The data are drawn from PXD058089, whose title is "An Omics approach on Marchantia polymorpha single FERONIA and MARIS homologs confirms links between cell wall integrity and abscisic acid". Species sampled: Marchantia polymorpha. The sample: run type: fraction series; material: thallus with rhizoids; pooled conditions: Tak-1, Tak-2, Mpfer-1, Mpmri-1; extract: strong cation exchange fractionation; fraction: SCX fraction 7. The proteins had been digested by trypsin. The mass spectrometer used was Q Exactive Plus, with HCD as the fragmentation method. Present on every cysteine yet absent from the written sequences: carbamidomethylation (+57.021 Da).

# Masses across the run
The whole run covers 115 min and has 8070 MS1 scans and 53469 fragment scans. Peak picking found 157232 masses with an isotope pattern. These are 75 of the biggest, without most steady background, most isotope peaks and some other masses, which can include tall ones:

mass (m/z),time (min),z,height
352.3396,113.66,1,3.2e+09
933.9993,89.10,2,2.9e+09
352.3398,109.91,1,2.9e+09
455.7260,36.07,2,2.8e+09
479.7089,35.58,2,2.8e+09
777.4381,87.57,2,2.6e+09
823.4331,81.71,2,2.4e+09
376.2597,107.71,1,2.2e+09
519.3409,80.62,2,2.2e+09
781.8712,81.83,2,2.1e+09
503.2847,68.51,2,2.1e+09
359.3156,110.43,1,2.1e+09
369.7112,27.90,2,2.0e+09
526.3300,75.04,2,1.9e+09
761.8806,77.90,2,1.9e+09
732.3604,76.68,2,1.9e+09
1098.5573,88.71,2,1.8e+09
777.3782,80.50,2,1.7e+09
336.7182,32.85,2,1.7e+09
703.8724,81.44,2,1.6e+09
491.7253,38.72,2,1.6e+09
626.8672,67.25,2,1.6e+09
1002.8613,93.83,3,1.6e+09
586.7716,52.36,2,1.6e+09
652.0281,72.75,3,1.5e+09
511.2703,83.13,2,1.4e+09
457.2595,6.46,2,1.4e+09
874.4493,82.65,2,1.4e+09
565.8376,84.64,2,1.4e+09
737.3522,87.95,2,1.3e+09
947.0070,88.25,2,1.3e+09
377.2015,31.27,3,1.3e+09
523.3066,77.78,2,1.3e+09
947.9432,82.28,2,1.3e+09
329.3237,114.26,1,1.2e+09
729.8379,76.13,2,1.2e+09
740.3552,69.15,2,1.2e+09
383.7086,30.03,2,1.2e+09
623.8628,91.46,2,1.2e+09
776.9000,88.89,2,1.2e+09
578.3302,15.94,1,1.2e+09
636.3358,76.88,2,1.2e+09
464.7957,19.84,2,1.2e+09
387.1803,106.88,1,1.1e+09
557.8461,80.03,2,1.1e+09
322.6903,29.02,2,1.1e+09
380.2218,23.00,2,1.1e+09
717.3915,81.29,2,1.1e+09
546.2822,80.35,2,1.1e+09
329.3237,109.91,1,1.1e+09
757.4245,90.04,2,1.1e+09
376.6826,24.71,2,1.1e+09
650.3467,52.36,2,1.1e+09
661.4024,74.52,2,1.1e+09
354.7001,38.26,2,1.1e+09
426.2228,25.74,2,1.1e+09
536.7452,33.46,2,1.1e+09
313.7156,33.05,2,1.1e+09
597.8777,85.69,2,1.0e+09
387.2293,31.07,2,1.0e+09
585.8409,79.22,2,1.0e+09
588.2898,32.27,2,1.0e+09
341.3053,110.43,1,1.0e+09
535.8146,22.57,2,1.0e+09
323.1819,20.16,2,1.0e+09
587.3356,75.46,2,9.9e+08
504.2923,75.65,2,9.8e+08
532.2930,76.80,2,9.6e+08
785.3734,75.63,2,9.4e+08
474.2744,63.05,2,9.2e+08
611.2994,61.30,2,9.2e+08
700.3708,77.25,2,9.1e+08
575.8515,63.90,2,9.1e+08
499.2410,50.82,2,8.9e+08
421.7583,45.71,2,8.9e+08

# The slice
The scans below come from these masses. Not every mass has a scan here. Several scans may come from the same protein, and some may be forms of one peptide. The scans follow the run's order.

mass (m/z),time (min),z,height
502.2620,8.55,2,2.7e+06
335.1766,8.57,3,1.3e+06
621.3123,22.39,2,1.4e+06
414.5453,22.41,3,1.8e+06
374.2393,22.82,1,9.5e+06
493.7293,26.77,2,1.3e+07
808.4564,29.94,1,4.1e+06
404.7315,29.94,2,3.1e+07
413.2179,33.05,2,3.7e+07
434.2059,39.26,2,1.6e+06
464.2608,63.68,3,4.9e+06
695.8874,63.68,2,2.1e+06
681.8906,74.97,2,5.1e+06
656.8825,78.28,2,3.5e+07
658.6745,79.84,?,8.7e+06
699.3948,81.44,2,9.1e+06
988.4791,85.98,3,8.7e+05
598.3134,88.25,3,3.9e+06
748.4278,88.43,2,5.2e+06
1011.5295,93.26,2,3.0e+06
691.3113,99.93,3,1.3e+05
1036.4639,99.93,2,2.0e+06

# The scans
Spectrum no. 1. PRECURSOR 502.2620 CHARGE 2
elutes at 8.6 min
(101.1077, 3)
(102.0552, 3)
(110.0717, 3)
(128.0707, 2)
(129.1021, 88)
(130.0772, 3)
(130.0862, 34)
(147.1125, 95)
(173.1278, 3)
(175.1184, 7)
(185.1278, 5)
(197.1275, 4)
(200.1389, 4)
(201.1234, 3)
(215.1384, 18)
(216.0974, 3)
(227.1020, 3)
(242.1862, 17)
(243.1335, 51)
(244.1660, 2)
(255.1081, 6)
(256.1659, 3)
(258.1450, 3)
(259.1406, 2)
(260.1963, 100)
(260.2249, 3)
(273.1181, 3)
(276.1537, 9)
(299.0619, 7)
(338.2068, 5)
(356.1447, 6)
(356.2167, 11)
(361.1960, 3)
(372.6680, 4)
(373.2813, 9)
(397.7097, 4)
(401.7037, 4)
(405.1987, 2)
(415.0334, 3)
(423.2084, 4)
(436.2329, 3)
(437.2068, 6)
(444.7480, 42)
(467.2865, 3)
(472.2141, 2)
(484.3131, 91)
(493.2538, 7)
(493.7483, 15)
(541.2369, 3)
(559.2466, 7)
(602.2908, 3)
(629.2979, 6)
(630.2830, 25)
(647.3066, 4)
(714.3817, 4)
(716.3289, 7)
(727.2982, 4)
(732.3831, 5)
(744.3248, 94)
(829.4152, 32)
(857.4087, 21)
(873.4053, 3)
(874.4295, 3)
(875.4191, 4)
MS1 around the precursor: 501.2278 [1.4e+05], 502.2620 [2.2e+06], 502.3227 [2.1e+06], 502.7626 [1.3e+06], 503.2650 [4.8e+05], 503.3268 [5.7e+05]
Fragment ions: y1 +K (147.1125); y2 +I (260.1963); y7 (732.3831); y8^2 +R (444.7480); b4 (472.2141); b5 +S (559.2466); b6 +A (630.2830); b7 +N (744.3248); b7^2 (372.6680); b8 +I (857.4087); y1-H2O (129.1021); y1-NH3 (130.0862); y2-H2O (242.1862); y5-NH3^2 (258.1450); y7-H2O (714.3817); y8-NH3^2 (436.2329); b2-NH3 (255.1081); b5-H2O (541.2369); b7-NH3 (727.2982); a6 (602.2908); a7 (716.3289); a8 (829.4152); precursor-H2O^2 (493.2538); precursor-NH3^2 (493.7483); SAN internal (273.1181); K immonium (101.1077); E immonium (102.0552)
Peptide: DREASANIK - confident

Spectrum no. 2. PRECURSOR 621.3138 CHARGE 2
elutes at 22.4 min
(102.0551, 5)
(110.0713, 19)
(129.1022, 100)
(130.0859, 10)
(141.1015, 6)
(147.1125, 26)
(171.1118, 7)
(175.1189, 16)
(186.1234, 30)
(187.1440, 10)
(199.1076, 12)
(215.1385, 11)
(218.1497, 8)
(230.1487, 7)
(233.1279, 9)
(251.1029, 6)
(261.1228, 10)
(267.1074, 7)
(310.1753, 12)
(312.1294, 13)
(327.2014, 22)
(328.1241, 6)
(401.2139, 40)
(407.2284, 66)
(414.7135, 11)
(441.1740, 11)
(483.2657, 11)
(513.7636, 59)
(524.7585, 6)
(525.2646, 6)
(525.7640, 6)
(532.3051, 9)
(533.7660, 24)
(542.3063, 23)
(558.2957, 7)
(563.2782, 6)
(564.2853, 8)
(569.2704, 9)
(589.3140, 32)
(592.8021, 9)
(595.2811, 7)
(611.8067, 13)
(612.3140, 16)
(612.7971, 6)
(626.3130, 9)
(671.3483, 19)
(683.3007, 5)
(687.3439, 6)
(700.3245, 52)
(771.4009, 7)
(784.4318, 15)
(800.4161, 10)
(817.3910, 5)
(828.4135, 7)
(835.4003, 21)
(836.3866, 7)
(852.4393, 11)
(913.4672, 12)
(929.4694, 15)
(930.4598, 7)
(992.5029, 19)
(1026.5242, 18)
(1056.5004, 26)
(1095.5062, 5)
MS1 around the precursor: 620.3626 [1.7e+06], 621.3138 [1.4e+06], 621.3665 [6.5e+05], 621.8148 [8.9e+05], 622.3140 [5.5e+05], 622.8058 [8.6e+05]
Fragment ions: y1 +K (147.1125); y2 +Y (310.1753); y3 +P (407.2284); y8 (852.4393); y10 +GM[Oxidation] (1056.5004); y11^2 +K (592.8021); b2 +GK (186.1234); b9 (835.4003); b11 +PY (1095.5062); y1-H2O (129.1022); y1-NH3 (130.0859); y10-CH4SO (992.5029); b9-CH4SO (771.4009); b9-H2O (817.3910); precursor-CH4SO^2 (589.3140); precursor-NH3^2 (612.7971)
Peptide: GKGM[Oxidation]SSSALPYK - confident

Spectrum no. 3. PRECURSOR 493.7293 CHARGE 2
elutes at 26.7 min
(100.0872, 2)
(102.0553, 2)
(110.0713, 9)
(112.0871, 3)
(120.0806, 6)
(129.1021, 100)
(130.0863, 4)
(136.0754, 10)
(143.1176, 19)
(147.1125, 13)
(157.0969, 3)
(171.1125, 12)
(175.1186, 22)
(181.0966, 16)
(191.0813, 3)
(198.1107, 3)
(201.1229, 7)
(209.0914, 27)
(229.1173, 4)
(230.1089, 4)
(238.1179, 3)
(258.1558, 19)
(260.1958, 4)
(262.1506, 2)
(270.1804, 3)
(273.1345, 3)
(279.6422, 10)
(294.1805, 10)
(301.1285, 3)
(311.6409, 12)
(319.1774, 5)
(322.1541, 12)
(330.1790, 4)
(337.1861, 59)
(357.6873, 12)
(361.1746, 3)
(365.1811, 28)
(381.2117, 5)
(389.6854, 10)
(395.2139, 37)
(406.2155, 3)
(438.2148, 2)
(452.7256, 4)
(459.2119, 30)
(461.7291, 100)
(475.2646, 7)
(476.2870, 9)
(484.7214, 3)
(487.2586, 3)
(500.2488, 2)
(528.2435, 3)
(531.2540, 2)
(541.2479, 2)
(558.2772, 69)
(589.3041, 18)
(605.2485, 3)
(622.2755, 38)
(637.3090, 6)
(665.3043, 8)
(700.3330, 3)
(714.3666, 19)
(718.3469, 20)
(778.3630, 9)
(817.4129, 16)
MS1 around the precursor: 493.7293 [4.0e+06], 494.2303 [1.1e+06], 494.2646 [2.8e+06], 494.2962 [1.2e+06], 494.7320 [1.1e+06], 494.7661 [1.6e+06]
Fragment ions: y1 +R (175.1186); y2 +M[Oxidation] (322.1541); y3 +H (459.2119); y4 +Y (622.2755); y4^2 (311.6409); y5^2 +V (361.1746); y6 +G (778.3630); y6^2 (389.6854); y7^2 +P (438.2148); b2 +[Gln->pyro-Glu]-QP (209.0914); b4 +GV (365.1811); b5 +Y (528.2435); b6 +H (665.3043); y2-CH4SO (258.1558); y3-CH4SO (395.2139); y4-CH4SO (558.2772); y4-NH3 (605.2485); y4-CH4SO^2 (279.6422); y6-CH4SO (714.3666); y6-CH4SO^2 (357.6873); y7-CH4SO^2 (406.2155); b2-H2O (191.0813); a2 (181.0966); a3 (238.1179); a4 (337.1861); a5 (500.2488); a6 (637.3090); precursor-CH4SO^2 (461.7291); precursor-H2O^2 (484.7214); H immonium (110.0713); R-NH3 immonium (112.0871); Y immonium (136.0754)
Peptide: [Gln->pyro-Glu]-QPGVYHM[Oxidation]R - confident
Likely also present: GIVENGGVSR, 2+, precursor 494.26. Ions: b2 (171.1125); y2 (262.1506); b3 (270.1804); y5 (475.2646); y6 (589.3041); y7 (718.3469); y8 (817.4129)

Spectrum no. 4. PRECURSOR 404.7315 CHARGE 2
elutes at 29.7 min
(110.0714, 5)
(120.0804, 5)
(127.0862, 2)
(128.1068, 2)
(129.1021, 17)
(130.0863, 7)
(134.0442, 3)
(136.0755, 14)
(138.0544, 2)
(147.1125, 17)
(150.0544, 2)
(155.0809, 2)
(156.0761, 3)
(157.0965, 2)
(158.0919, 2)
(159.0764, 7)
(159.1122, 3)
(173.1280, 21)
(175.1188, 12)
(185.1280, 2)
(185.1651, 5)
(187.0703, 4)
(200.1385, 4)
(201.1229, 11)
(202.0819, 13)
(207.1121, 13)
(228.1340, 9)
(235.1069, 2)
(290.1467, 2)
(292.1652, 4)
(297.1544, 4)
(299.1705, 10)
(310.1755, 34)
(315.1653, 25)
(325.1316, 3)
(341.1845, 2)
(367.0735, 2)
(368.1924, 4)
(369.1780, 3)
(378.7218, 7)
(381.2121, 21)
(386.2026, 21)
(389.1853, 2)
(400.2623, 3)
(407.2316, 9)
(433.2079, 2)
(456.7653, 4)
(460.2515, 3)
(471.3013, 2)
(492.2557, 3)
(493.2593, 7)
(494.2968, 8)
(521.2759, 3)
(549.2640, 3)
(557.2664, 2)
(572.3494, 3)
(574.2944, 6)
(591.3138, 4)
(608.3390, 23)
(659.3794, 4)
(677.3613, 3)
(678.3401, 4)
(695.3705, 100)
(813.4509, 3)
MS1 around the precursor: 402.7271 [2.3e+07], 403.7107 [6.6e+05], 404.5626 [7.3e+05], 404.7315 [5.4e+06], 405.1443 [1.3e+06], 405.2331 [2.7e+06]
Fragment ions: y1 +K (147.1125); y2 +Y (310.1755); y3 +A (381.2121); y4 +L (494.2968); y5 +N (608.3390); y6 +S (695.3705); b2 +IS (201.1229); b3 +N (315.1653); y1-H2O (129.1021); y1-NH3 (130.0863); y2-H2O (292.1652); y5-NH3 (591.3138); y6-H2O (677.3613); y6-NH3 (678.3401); b3-H2O (297.1544); a2 (173.1280); LA internal (185.1280); NL-CO internal (200.1385); SN internal (202.0819); AY-CO internal (207.1121); NL internal (228.1340); AY internal (235.1069); NLA internal (299.1705); SNLA internal (386.2026); Y immonium (136.0755)
Peptide: ISNLAYK - confident

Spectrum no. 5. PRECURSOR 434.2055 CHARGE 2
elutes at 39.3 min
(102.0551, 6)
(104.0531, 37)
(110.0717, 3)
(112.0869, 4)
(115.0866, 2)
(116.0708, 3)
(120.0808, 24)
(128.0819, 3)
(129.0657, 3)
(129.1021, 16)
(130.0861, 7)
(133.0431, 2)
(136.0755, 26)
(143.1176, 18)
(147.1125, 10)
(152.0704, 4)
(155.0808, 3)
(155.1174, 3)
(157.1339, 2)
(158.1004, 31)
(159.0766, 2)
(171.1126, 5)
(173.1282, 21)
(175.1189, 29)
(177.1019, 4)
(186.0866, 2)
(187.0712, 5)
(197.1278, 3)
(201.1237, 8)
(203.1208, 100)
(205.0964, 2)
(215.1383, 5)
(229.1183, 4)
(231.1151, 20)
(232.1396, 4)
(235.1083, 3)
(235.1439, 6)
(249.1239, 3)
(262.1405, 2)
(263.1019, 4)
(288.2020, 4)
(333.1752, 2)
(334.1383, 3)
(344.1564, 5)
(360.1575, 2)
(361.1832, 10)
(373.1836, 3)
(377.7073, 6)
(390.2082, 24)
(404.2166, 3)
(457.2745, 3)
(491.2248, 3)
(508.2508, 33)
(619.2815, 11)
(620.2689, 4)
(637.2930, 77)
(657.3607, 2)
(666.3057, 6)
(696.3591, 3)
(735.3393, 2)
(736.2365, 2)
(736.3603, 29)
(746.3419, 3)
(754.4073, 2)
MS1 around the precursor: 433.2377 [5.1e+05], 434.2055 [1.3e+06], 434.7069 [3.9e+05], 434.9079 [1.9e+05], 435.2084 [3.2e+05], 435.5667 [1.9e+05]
Fragment ions: y1 +R (175.1189); y3 +GE (361.1832); y4 +F (508.2508); y5 +E (637.2930); y6 +V (736.3603); b2 +MV (231.1151); b3 +E (360.1575); y3-NH3 (344.1564); y4-NH3 (491.2248); y5-H2O (619.2815); y5-NH3 (620.2689); a2 (203.1208); GE-CO internal (159.0766); FG-CO internal (177.1019); GE internal (187.0712); VE-CO internal (201.1237); FG internal (205.0964); VE internal (229.1183); EFG internal (334.1383); E immonium (102.0551); M immonium (104.0531); R-NH3 immonium (112.0869); F immonium (120.0808)
Peptide: MVEFGER - confident

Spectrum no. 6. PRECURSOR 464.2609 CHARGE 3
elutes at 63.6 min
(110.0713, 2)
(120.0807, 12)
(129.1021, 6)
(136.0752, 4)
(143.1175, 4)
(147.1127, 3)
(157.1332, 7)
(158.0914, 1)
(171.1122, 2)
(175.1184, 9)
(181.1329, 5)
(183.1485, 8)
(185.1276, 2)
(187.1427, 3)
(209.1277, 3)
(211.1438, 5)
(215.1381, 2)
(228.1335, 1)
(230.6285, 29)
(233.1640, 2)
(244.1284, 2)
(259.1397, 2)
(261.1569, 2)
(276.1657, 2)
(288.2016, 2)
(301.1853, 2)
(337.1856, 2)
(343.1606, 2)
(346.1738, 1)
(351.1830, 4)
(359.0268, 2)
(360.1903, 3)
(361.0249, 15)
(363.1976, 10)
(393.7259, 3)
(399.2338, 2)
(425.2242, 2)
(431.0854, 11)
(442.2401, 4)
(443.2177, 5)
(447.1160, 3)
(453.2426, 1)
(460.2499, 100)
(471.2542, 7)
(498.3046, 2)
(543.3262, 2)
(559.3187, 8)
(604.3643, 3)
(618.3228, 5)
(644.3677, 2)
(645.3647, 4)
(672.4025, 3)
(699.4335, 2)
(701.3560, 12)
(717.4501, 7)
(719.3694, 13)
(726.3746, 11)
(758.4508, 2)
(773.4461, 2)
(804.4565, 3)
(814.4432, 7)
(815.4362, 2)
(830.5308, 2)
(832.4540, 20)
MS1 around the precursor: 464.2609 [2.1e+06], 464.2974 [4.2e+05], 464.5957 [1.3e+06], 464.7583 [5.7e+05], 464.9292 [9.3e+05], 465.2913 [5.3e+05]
Fragment ions: y1 +R (175.1184); y2 +T (276.1657); y3 +S (363.1976); y4 +P (460.2499); y4^2 (230.6285); y5 +V (559.3187); y6 +L (672.4025); y7 +T (773.4461); b2 +KD (244.1284); b4 +QV (471.2542); b5 +F (618.3228); b6 +T (719.3694); b6^2 (360.1903); b7 +L (832.4540); y1-NH3 (158.0914); y2-NH3 (259.1397); y3-NH3 (346.1738); y4-H2O (442.2401); b4-H2O (453.2426); b6-H2O (701.3560); b6-H2O^2 (351.1830); b7-H2O (814.4432); a7 (804.4565); TL-CO internal (187.1427); TL internal (215.1381); QV internal (228.1335); DQV internal (343.1606); F immonium (120.0807)
Peptide: KDQVFTLVPSTR - confident

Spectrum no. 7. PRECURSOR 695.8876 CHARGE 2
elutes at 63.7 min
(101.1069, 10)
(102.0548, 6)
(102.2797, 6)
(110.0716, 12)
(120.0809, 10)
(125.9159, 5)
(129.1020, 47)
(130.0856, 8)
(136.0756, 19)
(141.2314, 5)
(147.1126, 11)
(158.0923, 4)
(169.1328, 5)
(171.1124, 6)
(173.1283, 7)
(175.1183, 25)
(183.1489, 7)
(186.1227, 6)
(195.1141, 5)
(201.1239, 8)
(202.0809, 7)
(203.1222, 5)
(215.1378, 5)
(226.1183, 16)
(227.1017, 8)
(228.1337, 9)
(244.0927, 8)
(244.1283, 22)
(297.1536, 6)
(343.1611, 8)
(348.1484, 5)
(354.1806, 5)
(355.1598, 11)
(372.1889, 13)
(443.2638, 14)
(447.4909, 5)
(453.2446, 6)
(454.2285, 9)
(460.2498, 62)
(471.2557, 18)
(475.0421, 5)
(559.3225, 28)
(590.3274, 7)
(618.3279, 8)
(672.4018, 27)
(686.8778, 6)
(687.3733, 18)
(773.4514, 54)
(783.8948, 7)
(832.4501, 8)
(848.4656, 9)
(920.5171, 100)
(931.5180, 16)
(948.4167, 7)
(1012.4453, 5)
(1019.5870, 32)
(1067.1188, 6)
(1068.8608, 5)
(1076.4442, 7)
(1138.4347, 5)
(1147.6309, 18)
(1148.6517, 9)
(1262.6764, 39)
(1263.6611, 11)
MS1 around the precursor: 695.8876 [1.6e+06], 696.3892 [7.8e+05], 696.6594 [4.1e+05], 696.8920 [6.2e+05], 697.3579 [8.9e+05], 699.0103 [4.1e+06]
Same neutral mass as scan 6, at another charge and at about the same time. Shared peaks include that scan's b4, b5, b7, y1, y4, y5, y6 and y7.
Fragment ions: y1 +R (175.1183); y4 +PST (460.2498); y5 +V (559.3225); y6 +L (672.4018); y7 +T (773.4514); y8 +F (920.5171); y9 +V (1019.5870); y10 +Q (1147.6309); y11 +D (1262.6764); b2 +KD (244.1283); b3 +Q (372.1889); b4 +V (471.2557); b5 +F (618.3279); b7 +TL (832.4501); b8 +V (931.5180); y1-NH3 (158.0923); b2-H2O (226.1183); b2-NH3 (227.1017); b3-H2O (354.1806); b3-NH3 (355.1598); b4-H2O (453.2446); b4-NH3 (454.2285); a1 (101.1069); a5 (590.3274); precursor-H2O^2 (686.8778); precursor-NH3^2 (687.3733); TL internal (215.1378); QV internal (228.1337); DQ internal (244.0927); DQV internal (343.1611); F immonium (120.0809)
Peptide: KDQVFTLVPSTR - confident

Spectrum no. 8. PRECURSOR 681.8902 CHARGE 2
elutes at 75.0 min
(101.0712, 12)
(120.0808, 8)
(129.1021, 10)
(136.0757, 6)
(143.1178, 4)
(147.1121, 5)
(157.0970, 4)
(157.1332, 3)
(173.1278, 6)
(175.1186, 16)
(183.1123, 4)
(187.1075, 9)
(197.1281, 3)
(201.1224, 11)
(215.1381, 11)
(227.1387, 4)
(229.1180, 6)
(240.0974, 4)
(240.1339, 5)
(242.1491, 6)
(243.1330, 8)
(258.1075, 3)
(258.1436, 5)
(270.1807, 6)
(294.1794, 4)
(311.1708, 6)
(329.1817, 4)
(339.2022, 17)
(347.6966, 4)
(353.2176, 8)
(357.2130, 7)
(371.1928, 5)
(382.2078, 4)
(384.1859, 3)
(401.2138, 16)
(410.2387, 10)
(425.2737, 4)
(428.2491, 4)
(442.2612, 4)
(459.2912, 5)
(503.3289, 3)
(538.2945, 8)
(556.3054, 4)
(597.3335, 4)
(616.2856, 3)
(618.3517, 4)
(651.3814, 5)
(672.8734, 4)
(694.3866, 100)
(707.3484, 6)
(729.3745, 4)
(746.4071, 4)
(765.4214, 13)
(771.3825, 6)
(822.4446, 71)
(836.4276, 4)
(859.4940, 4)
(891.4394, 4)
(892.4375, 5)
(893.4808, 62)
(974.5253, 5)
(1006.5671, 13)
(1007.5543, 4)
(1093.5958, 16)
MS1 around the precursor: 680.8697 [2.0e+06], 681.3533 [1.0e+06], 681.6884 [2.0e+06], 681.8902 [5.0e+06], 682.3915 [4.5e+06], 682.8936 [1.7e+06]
Fragment ions: y1 +R (175.1186); y3 +PE (401.2138); y5 +PV (597.3335); y6 +P (694.3866); y7 +A (765.4214); y8 +G (822.4446); y9 +A (893.4808); y10 +L (1006.5671); y11 +S (1093.5958); b2 +VG (157.0970); b3 +L (270.1807); b4 +S (357.2130); y3-NH3 (384.1859); y11-H2O^2 (538.2945); b4-H2O (339.2022); b8-H2O (651.3814); a2 (129.1021); LS-CO internal (173.1278); LS-H2O internal (183.1123); PV internal (197.1281); LS internal (201.1224); GLS-H2O internal (240.1339); LAG internal (242.1491); GLS internal (258.1436); PPV internal (294.1794); SLAG internal (329.1817)
Peptide: VGLSLAGAPPVPER - confident

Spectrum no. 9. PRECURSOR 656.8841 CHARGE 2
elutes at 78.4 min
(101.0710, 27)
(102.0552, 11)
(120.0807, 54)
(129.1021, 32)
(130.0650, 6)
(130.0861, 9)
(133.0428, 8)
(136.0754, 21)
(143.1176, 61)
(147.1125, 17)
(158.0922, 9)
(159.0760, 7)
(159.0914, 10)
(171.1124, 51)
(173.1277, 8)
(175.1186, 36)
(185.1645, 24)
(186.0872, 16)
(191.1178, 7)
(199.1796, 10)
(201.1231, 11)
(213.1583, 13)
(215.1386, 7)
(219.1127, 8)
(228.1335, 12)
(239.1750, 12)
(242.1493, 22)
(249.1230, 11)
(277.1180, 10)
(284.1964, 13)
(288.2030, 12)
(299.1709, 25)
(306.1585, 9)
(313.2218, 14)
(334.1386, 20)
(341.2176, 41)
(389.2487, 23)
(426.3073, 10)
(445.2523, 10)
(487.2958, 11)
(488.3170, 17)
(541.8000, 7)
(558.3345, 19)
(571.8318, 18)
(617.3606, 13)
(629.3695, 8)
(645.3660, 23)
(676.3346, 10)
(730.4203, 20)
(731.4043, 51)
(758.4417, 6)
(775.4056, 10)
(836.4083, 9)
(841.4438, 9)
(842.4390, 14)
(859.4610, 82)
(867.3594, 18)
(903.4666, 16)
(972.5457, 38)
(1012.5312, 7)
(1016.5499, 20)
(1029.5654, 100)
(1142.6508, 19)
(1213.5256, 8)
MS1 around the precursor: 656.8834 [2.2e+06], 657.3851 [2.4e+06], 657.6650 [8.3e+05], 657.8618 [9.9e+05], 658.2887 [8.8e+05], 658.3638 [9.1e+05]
Fragment ions: y1 +R (175.1186); y2 +L (288.2030); y3 +T (389.2487); y4 +V (488.3170); y5 +E (617.3606); y6 +N (731.4043); y7 +Q (859.4610); y8 +L (972.5457); y9 +G (1029.5654); y10 +I (1142.6508); y10^2 (571.8318); b2 +GI (171.1124); b3 +I (284.1964); b4 +G (341.2176); y1-NH3 (158.0922); y7-H2O (841.4438); y7-NH3 (842.4390); y9-NH3 (1012.5312); a2 (143.1176); a4 (313.2218); VT-CO internal (173.1277); VT internal (201.1231); TL internal (215.1386); LQ internal (242.1493); GLQ internal (299.1709); Q immonium (101.0710); E immonium (102.0552)
Peptide: GIIGLQNEVTLR - confident

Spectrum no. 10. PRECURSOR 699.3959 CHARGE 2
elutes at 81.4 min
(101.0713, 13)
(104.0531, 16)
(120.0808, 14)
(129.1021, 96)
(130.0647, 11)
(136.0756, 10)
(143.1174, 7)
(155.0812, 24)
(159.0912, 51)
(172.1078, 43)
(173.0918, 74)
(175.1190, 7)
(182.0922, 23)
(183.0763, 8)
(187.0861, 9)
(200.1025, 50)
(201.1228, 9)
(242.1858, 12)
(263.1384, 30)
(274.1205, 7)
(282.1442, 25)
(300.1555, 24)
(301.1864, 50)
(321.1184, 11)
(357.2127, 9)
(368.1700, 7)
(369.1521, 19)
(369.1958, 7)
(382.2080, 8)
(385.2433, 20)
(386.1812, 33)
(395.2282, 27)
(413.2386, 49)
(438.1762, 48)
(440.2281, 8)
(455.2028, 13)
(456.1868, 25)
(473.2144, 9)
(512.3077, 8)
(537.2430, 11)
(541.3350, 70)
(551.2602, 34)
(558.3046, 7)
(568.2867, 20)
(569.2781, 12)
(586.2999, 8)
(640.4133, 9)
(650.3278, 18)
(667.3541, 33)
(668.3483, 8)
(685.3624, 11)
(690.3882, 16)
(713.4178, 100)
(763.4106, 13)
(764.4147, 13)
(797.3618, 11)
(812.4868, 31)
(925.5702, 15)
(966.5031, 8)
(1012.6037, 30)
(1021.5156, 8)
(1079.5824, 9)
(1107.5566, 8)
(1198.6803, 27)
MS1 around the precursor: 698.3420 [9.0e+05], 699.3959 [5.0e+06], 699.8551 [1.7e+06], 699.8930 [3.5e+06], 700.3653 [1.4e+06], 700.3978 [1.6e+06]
Fragment ions: y2 +PG (173.0918); y3 +K (301.1864); y7 (713.4178); y7^2 (357.2127); y8 +V (812.4868); y9 +L (925.5702); y10 +S (1012.6037); y11 +W (1198.6803); b2 +QA (200.1025); b3 +W (386.1812); b4 +S (473.2144); b5 +L (586.2999); b6 +V (685.3624); y2-H2O (155.0812); b2-H2O (182.0922); b2-NH3 (183.0763); b3-H2O (368.1700); b3-NH3 (369.1521); b4-H2O (455.2028); b4-NH3 (456.1868); b5-H2O (568.2867); b6-H2O (667.3541); b7-H2O (764.4147); b9-H2O (966.5031); b10-H2O (1079.5824); a1 (101.0713); a2 (172.1078); a5 (558.3046); precursor-H2O^2 (690.3882); SL internal (201.1228); IK internal (242.1858); WS internal (274.1205); PTT-H2O internal (282.1442); PTT internal (300.1555); PTTI internal (413.2386); PTTIK internal (541.3350); W immonium (159.0912)
Peptide: QAWSLVPTTIKPG - confident

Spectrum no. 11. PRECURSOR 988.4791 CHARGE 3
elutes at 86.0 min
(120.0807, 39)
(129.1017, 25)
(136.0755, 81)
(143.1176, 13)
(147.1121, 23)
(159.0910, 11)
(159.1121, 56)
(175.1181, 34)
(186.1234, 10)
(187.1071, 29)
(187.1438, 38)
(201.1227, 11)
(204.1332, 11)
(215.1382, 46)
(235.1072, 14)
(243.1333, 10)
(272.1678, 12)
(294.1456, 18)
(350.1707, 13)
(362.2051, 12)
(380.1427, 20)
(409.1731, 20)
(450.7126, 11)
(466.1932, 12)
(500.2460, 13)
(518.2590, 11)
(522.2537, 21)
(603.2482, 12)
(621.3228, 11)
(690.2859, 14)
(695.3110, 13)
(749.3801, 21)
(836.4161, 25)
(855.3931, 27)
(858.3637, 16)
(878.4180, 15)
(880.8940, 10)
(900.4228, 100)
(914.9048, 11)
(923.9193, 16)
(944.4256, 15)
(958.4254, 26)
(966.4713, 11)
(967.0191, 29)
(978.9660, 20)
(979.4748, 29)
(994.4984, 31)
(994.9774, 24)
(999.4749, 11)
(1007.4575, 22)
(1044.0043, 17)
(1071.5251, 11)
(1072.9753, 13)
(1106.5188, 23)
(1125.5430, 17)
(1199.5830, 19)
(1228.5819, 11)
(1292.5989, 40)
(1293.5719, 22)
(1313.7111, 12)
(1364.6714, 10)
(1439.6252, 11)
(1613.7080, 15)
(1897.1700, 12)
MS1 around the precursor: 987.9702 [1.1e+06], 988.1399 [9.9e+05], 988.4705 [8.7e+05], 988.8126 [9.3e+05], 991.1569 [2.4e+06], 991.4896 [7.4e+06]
Fragment ions: y1 +K (147.1121); y2 +M[Oxidation] (294.1456); y3 +D (409.1731); y4 +G (466.1932); y5 +H (603.2482); y6 +S (690.2859); y8 +PL (900.4228); y8^2 (450.7126); y9 +V (999.4749); y9^2 (500.2460); y11 +SL (1199.5830); y19^2 (994.4984); y20^2 +V (1044.0043); y21^2 +Y (1125.5430); b2 +SV (187.1071); b3 +Y (350.1707); y1-H2O (129.1017); y8-CH4SO (836.4161); y17-NH3^2 (878.4180); b6-H2O (695.3110); b7-H2O (858.3637); a2 (159.1121); LS internal (201.1227); YTD internal (380.1427); F immonium (120.0807); Y immonium (136.0755)
Peptide: SVYTDFYVSQSTTGNLSLVPLSHGDM[Oxidation]K at M+1 - probable

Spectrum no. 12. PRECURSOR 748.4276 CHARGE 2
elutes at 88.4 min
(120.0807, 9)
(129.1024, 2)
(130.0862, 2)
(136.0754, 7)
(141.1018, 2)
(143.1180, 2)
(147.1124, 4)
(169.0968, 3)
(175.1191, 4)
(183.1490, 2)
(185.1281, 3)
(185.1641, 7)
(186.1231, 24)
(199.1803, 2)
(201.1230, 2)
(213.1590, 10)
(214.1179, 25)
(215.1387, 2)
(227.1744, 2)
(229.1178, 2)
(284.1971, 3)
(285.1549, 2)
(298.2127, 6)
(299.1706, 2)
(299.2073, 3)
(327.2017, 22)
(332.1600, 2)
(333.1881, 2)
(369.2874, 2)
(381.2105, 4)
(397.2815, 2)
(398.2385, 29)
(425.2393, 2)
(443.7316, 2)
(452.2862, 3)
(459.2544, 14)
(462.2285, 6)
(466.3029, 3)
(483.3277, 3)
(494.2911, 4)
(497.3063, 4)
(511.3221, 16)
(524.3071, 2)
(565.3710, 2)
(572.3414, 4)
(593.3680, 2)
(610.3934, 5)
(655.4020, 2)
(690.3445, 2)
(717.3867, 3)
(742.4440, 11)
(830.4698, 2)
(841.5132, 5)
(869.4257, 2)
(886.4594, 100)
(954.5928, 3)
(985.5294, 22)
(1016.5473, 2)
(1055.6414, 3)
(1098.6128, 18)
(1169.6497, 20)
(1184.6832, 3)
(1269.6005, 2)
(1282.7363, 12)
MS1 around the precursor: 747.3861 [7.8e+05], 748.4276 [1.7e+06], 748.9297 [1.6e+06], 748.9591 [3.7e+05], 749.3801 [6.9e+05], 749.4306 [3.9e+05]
Fragment ions: y1 +R (175.1191); y3 +TG (333.1881); y4 +E (462.2285); y6 +ID (690.3445); y8 +PV (886.4594); y8^2 (443.7316); y9 +V (985.5294); y10 +L (1098.6128); y11 +A (1169.6497); y12 +L (1282.7363); b2 +NV (214.1179); b3 +L (327.2017); b4 +A (398.2385); b5 +L (511.3221); b6 +V (610.3934); y8-NH3 (869.4257); b4-NH3 (381.2105); b5-NH3 (494.2911); b6-NH3 (593.3680); a2 (186.1231); a3 (299.2073); a5 (483.3277); LA internal (185.1281); VL-CO internal (185.1641); ID-CO internal (201.1230); VL internal (213.1590); ID internal (229.1178); VLA internal (284.1971); LAL internal (298.2127); VLAL internal (397.2815); PVID internal (425.2393)
Peptide: NVLALVPVIDETGR - confident

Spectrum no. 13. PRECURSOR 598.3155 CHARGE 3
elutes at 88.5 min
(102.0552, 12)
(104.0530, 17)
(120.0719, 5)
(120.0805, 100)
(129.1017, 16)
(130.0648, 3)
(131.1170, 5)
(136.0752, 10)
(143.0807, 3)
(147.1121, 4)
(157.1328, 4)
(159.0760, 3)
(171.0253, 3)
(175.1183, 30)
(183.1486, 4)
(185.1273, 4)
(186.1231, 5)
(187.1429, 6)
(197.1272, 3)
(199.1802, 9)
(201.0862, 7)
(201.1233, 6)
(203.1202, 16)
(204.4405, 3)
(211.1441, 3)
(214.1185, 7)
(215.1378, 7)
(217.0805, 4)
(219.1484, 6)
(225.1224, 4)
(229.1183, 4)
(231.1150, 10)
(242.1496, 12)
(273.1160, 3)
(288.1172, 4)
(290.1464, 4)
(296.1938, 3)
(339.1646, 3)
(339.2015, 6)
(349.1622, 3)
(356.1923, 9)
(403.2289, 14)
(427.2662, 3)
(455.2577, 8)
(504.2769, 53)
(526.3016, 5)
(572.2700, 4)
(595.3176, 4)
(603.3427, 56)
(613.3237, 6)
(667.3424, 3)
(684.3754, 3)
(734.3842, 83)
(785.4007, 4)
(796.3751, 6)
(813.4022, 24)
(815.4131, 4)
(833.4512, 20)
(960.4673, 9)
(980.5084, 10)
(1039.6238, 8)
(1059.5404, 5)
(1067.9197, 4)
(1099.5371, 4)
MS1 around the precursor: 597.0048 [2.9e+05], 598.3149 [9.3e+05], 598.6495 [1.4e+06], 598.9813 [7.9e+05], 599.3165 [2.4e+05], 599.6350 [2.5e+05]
Fragment ions: y1 +R (175.1183); y2 +D (290.1464); y3 +L (403.2289); y4 +T (504.2769); y5 +V (603.3427); y6 +M (734.3842); y7 +V (833.4512); y8 +F (980.5084); b2 +LQ (242.1496); b3 +N (356.1923); b4 +V (455.2577); b5 +A (526.3016); b6 +S (613.3237); b7 +A (684.3754); b8 +E (813.4022); b9 +F (960.4673); b10 +V (1059.5404); y2-NH3 (273.1160); b2-NH3 (225.1224); b3-NH3 (339.1646); b6-H2O (595.3176); b7-NH3 (667.3424); b8-NH3 (796.3751); a4 (427.2662); AS internal (159.0760); NV-CO internal (186.1231); TL-CO internal (187.1429); TL-H2O internal (197.1272); AE internal (201.0862); VT internal (201.1233); VM-CO internal (203.1202); NV internal (214.1185); TL internal (215.1378); LD internal (229.1183); VM internal (231.1150); SAE internal (288.1172); E immonium (102.0552); M immonium (104.0530); F immonium (120.0805)
Peptide: LQNVASAEFVMVTLDR - confident

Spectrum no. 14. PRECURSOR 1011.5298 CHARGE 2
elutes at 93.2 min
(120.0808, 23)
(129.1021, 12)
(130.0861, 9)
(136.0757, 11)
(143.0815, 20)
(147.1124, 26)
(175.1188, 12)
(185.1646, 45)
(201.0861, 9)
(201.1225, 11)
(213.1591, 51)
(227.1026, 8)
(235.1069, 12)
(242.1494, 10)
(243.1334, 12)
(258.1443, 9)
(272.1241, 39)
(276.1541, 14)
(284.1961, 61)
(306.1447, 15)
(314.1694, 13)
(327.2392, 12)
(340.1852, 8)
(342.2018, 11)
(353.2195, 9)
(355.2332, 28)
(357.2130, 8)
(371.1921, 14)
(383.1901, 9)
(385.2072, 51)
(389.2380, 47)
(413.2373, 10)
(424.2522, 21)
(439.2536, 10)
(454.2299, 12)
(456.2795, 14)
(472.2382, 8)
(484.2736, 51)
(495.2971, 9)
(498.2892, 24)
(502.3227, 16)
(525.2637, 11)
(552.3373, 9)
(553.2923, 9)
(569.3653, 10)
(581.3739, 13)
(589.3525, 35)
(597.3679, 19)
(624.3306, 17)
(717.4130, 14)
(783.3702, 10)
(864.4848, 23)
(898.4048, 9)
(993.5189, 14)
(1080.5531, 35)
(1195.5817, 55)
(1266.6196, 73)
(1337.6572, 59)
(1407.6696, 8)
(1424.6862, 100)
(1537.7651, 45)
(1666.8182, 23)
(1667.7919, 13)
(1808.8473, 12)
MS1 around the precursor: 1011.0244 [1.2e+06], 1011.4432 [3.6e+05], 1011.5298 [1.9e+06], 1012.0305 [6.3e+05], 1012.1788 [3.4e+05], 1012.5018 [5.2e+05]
Fragment ions: y1 +K (147.1124); y2 +E (276.1541); y3 +L (389.2380); y4 +I (502.3227); y5 +S (589.3525); y6 +Q (717.4130); y7 +F (864.4848); y8 +E (993.5189); y9 +S (1080.5531); y10 +D (1195.5817); y11 +A (1266.6196); y12 +A (1337.6572); y13 +S (1424.6862); y14 +L (1537.7651); y15 +E (1666.8182); b2 +LV (213.1591); b3 +A (284.1961); b4 +A (355.2332); b5 +E (484.2736); y1-H2O (129.1021); y1-NH3 (130.0861); y2-H2O (258.1443); y13-NH3 (1407.6696); a2 (185.1646); a4 (327.2392); a5 (456.2795); AA internal (143.0815); AE internal (201.0861); LS internal (201.1225); VAA internal (242.1494); EL internal (243.1334); AAE internal (272.1241); AEL internal (314.1694); VAAE internal (371.1921); AAEL internal (385.2072); F immonium (120.0808)
Peptide: LVAAELSAADSEFQSILEK at M+1 - confident

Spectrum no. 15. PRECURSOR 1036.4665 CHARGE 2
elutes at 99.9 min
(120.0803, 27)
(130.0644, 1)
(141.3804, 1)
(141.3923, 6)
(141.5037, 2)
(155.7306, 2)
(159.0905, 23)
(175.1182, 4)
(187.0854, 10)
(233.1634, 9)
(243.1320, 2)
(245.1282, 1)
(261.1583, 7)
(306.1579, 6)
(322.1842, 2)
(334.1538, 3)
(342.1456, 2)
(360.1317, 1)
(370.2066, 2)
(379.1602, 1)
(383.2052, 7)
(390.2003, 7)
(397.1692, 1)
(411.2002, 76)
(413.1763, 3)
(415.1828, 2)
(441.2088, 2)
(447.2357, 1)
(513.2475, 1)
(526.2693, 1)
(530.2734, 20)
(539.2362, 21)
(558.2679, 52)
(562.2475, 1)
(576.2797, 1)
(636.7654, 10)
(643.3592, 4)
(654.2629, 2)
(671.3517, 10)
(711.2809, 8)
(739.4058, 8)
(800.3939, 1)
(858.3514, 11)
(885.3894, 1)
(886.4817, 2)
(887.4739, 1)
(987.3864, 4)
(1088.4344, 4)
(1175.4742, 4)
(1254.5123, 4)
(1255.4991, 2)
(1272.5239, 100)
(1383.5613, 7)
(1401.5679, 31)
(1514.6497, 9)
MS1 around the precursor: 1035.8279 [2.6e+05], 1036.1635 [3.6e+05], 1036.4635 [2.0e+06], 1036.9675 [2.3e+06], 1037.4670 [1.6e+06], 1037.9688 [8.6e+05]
Fragment ions: y1 +R (175.1182); y2 +F (322.1842); y4 +GC (539.2362); y5 +D (654.2629); y6 +G (711.2809); y7 +F (858.3514); y8 +E (987.3864); y9 +T (1088.4344); y10 +S (1175.4742); y11 +P (1272.5239); y11^2 (636.7654); y12 +E (1401.5679); y13 +I (1514.6497); b3 +[Gln->pyro-Glu]-QLW (411.2002); b4 +F (558.2679); b5 +I (671.3517); b6 +E (800.3939); y11-H2O (1254.5123); y11-NH3 (1255.4991); y12-H2O (1383.5613); a3 (383.2052); a4 (530.2734); a5 (643.3592); FI-CO internal (233.1634); IE internal (243.1320); FI internal (261.1583); WF-CO internal (306.1579); WF internal (334.1538); FIE internal (390.2003); EPST internal (415.1828); LWF internal (447.2357); PSTEF internal (562.2475); WFIE internal (576.2797); F immonium (120.0803); W immonium (159.0905)
Peptide: [Gln->pyro-Glu]-QLWFIEPSTEFGDGCFR - confident

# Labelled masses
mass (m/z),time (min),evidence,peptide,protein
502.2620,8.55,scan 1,DREASANIK,Uncharacterized protein (A0AAF6BM42)
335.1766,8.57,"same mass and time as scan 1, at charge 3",DREASANIK,Uncharacterized protein (A0AAF6BM42)
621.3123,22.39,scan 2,GKGM[Oxidation]SSSALPYK,Small ribosomal subunit protein uS15 N-terminal domain-containing protein (A0A176VEU4)
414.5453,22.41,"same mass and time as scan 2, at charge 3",GKGM[Oxidation]SSSALPYK,Small ribosomal subunit protein uS15 N-terminal domain-containing protein (A0A176VEU4)
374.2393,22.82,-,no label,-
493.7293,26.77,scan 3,[Gln->pyro-Glu]-QPGVYHM[Oxidation]R,Ricin B lectin domain-containing protein (A0A176W4Q4)
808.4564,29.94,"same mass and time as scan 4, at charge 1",ISNLAYK,Ricin B lectin domain-containing protein (A0A176W4Q4)
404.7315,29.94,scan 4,ISNLAYK,Ricin B lectin domain-containing protein (A0A176W4Q4)
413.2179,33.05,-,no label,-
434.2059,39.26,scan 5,MVEFGER,Uncharacterized protein (A0AAF6BM42)
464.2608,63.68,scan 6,KDQVFTLVPSTR,Ricin B lectin domain-containing protein (A0A176W4Q4)
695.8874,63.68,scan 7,KDQVFTLVPSTR,Ricin B lectin domain-containing protein (A0A176W4Q4)
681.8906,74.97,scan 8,VGLSLAGAPPVPER,Uncharacterized protein (A0AAF6BM42)
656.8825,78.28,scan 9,GIIGLQNEVTLR,Ricin B lectin domain-containing protein (A0A176W4Q4)
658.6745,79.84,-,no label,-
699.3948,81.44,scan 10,QAWSLVPTTIKPG,Ricin B lectin domain-containing protein (A0A176W4Q4)
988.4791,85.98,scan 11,SVYTDFYVSQSTTGNLSLVPLSHGDM[Oxidation]K at M+1,Ricin B lectin domain-containing protein (A0A176W4Q4)
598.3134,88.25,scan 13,LQNVASAEFVMVTLDR,Ricin B lectin domain-containing protein (A0A176W4Q4)
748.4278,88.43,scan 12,NVLALVPVIDETGR,Uncharacterized protein (A0AAF6BM42)
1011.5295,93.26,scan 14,LVAAELSAADSEFQSILEK at M+1,Uncharacterized protein (A0AAF6BM42)
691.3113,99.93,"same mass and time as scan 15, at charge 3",[Gln->pyro-Glu]-QLWFIEPSTEFGDGCFR,Ricin B lectin domain-containing protein (A0A176W4Q4)
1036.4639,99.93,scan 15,[Gln->pyro-Glu]-QLWFIEPSTEFGDGCFR,Ricin B lectin domain-containing protein (A0A176W4Q4)

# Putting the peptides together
- Scans 1, 5, 8, 12 and 14: 5 peptides of Uncharacterized protein (Mp_6g00580, A0AAF6BM42). These scans cover residues 613-619, 828-841, 1306-1314, 1344-1362 and 1373-1386 of its 1455 residues.
- Scans 3, 4, 6, 7, 9, 10, 11, 13 and 15: 8 peptides of Ricin B lectin domain-containing protein (AXG93_2646s1090, A0A176W4Q4). These scans cover residues 133-149, 206-212, 224-295 and 299-314 of its 337 residues.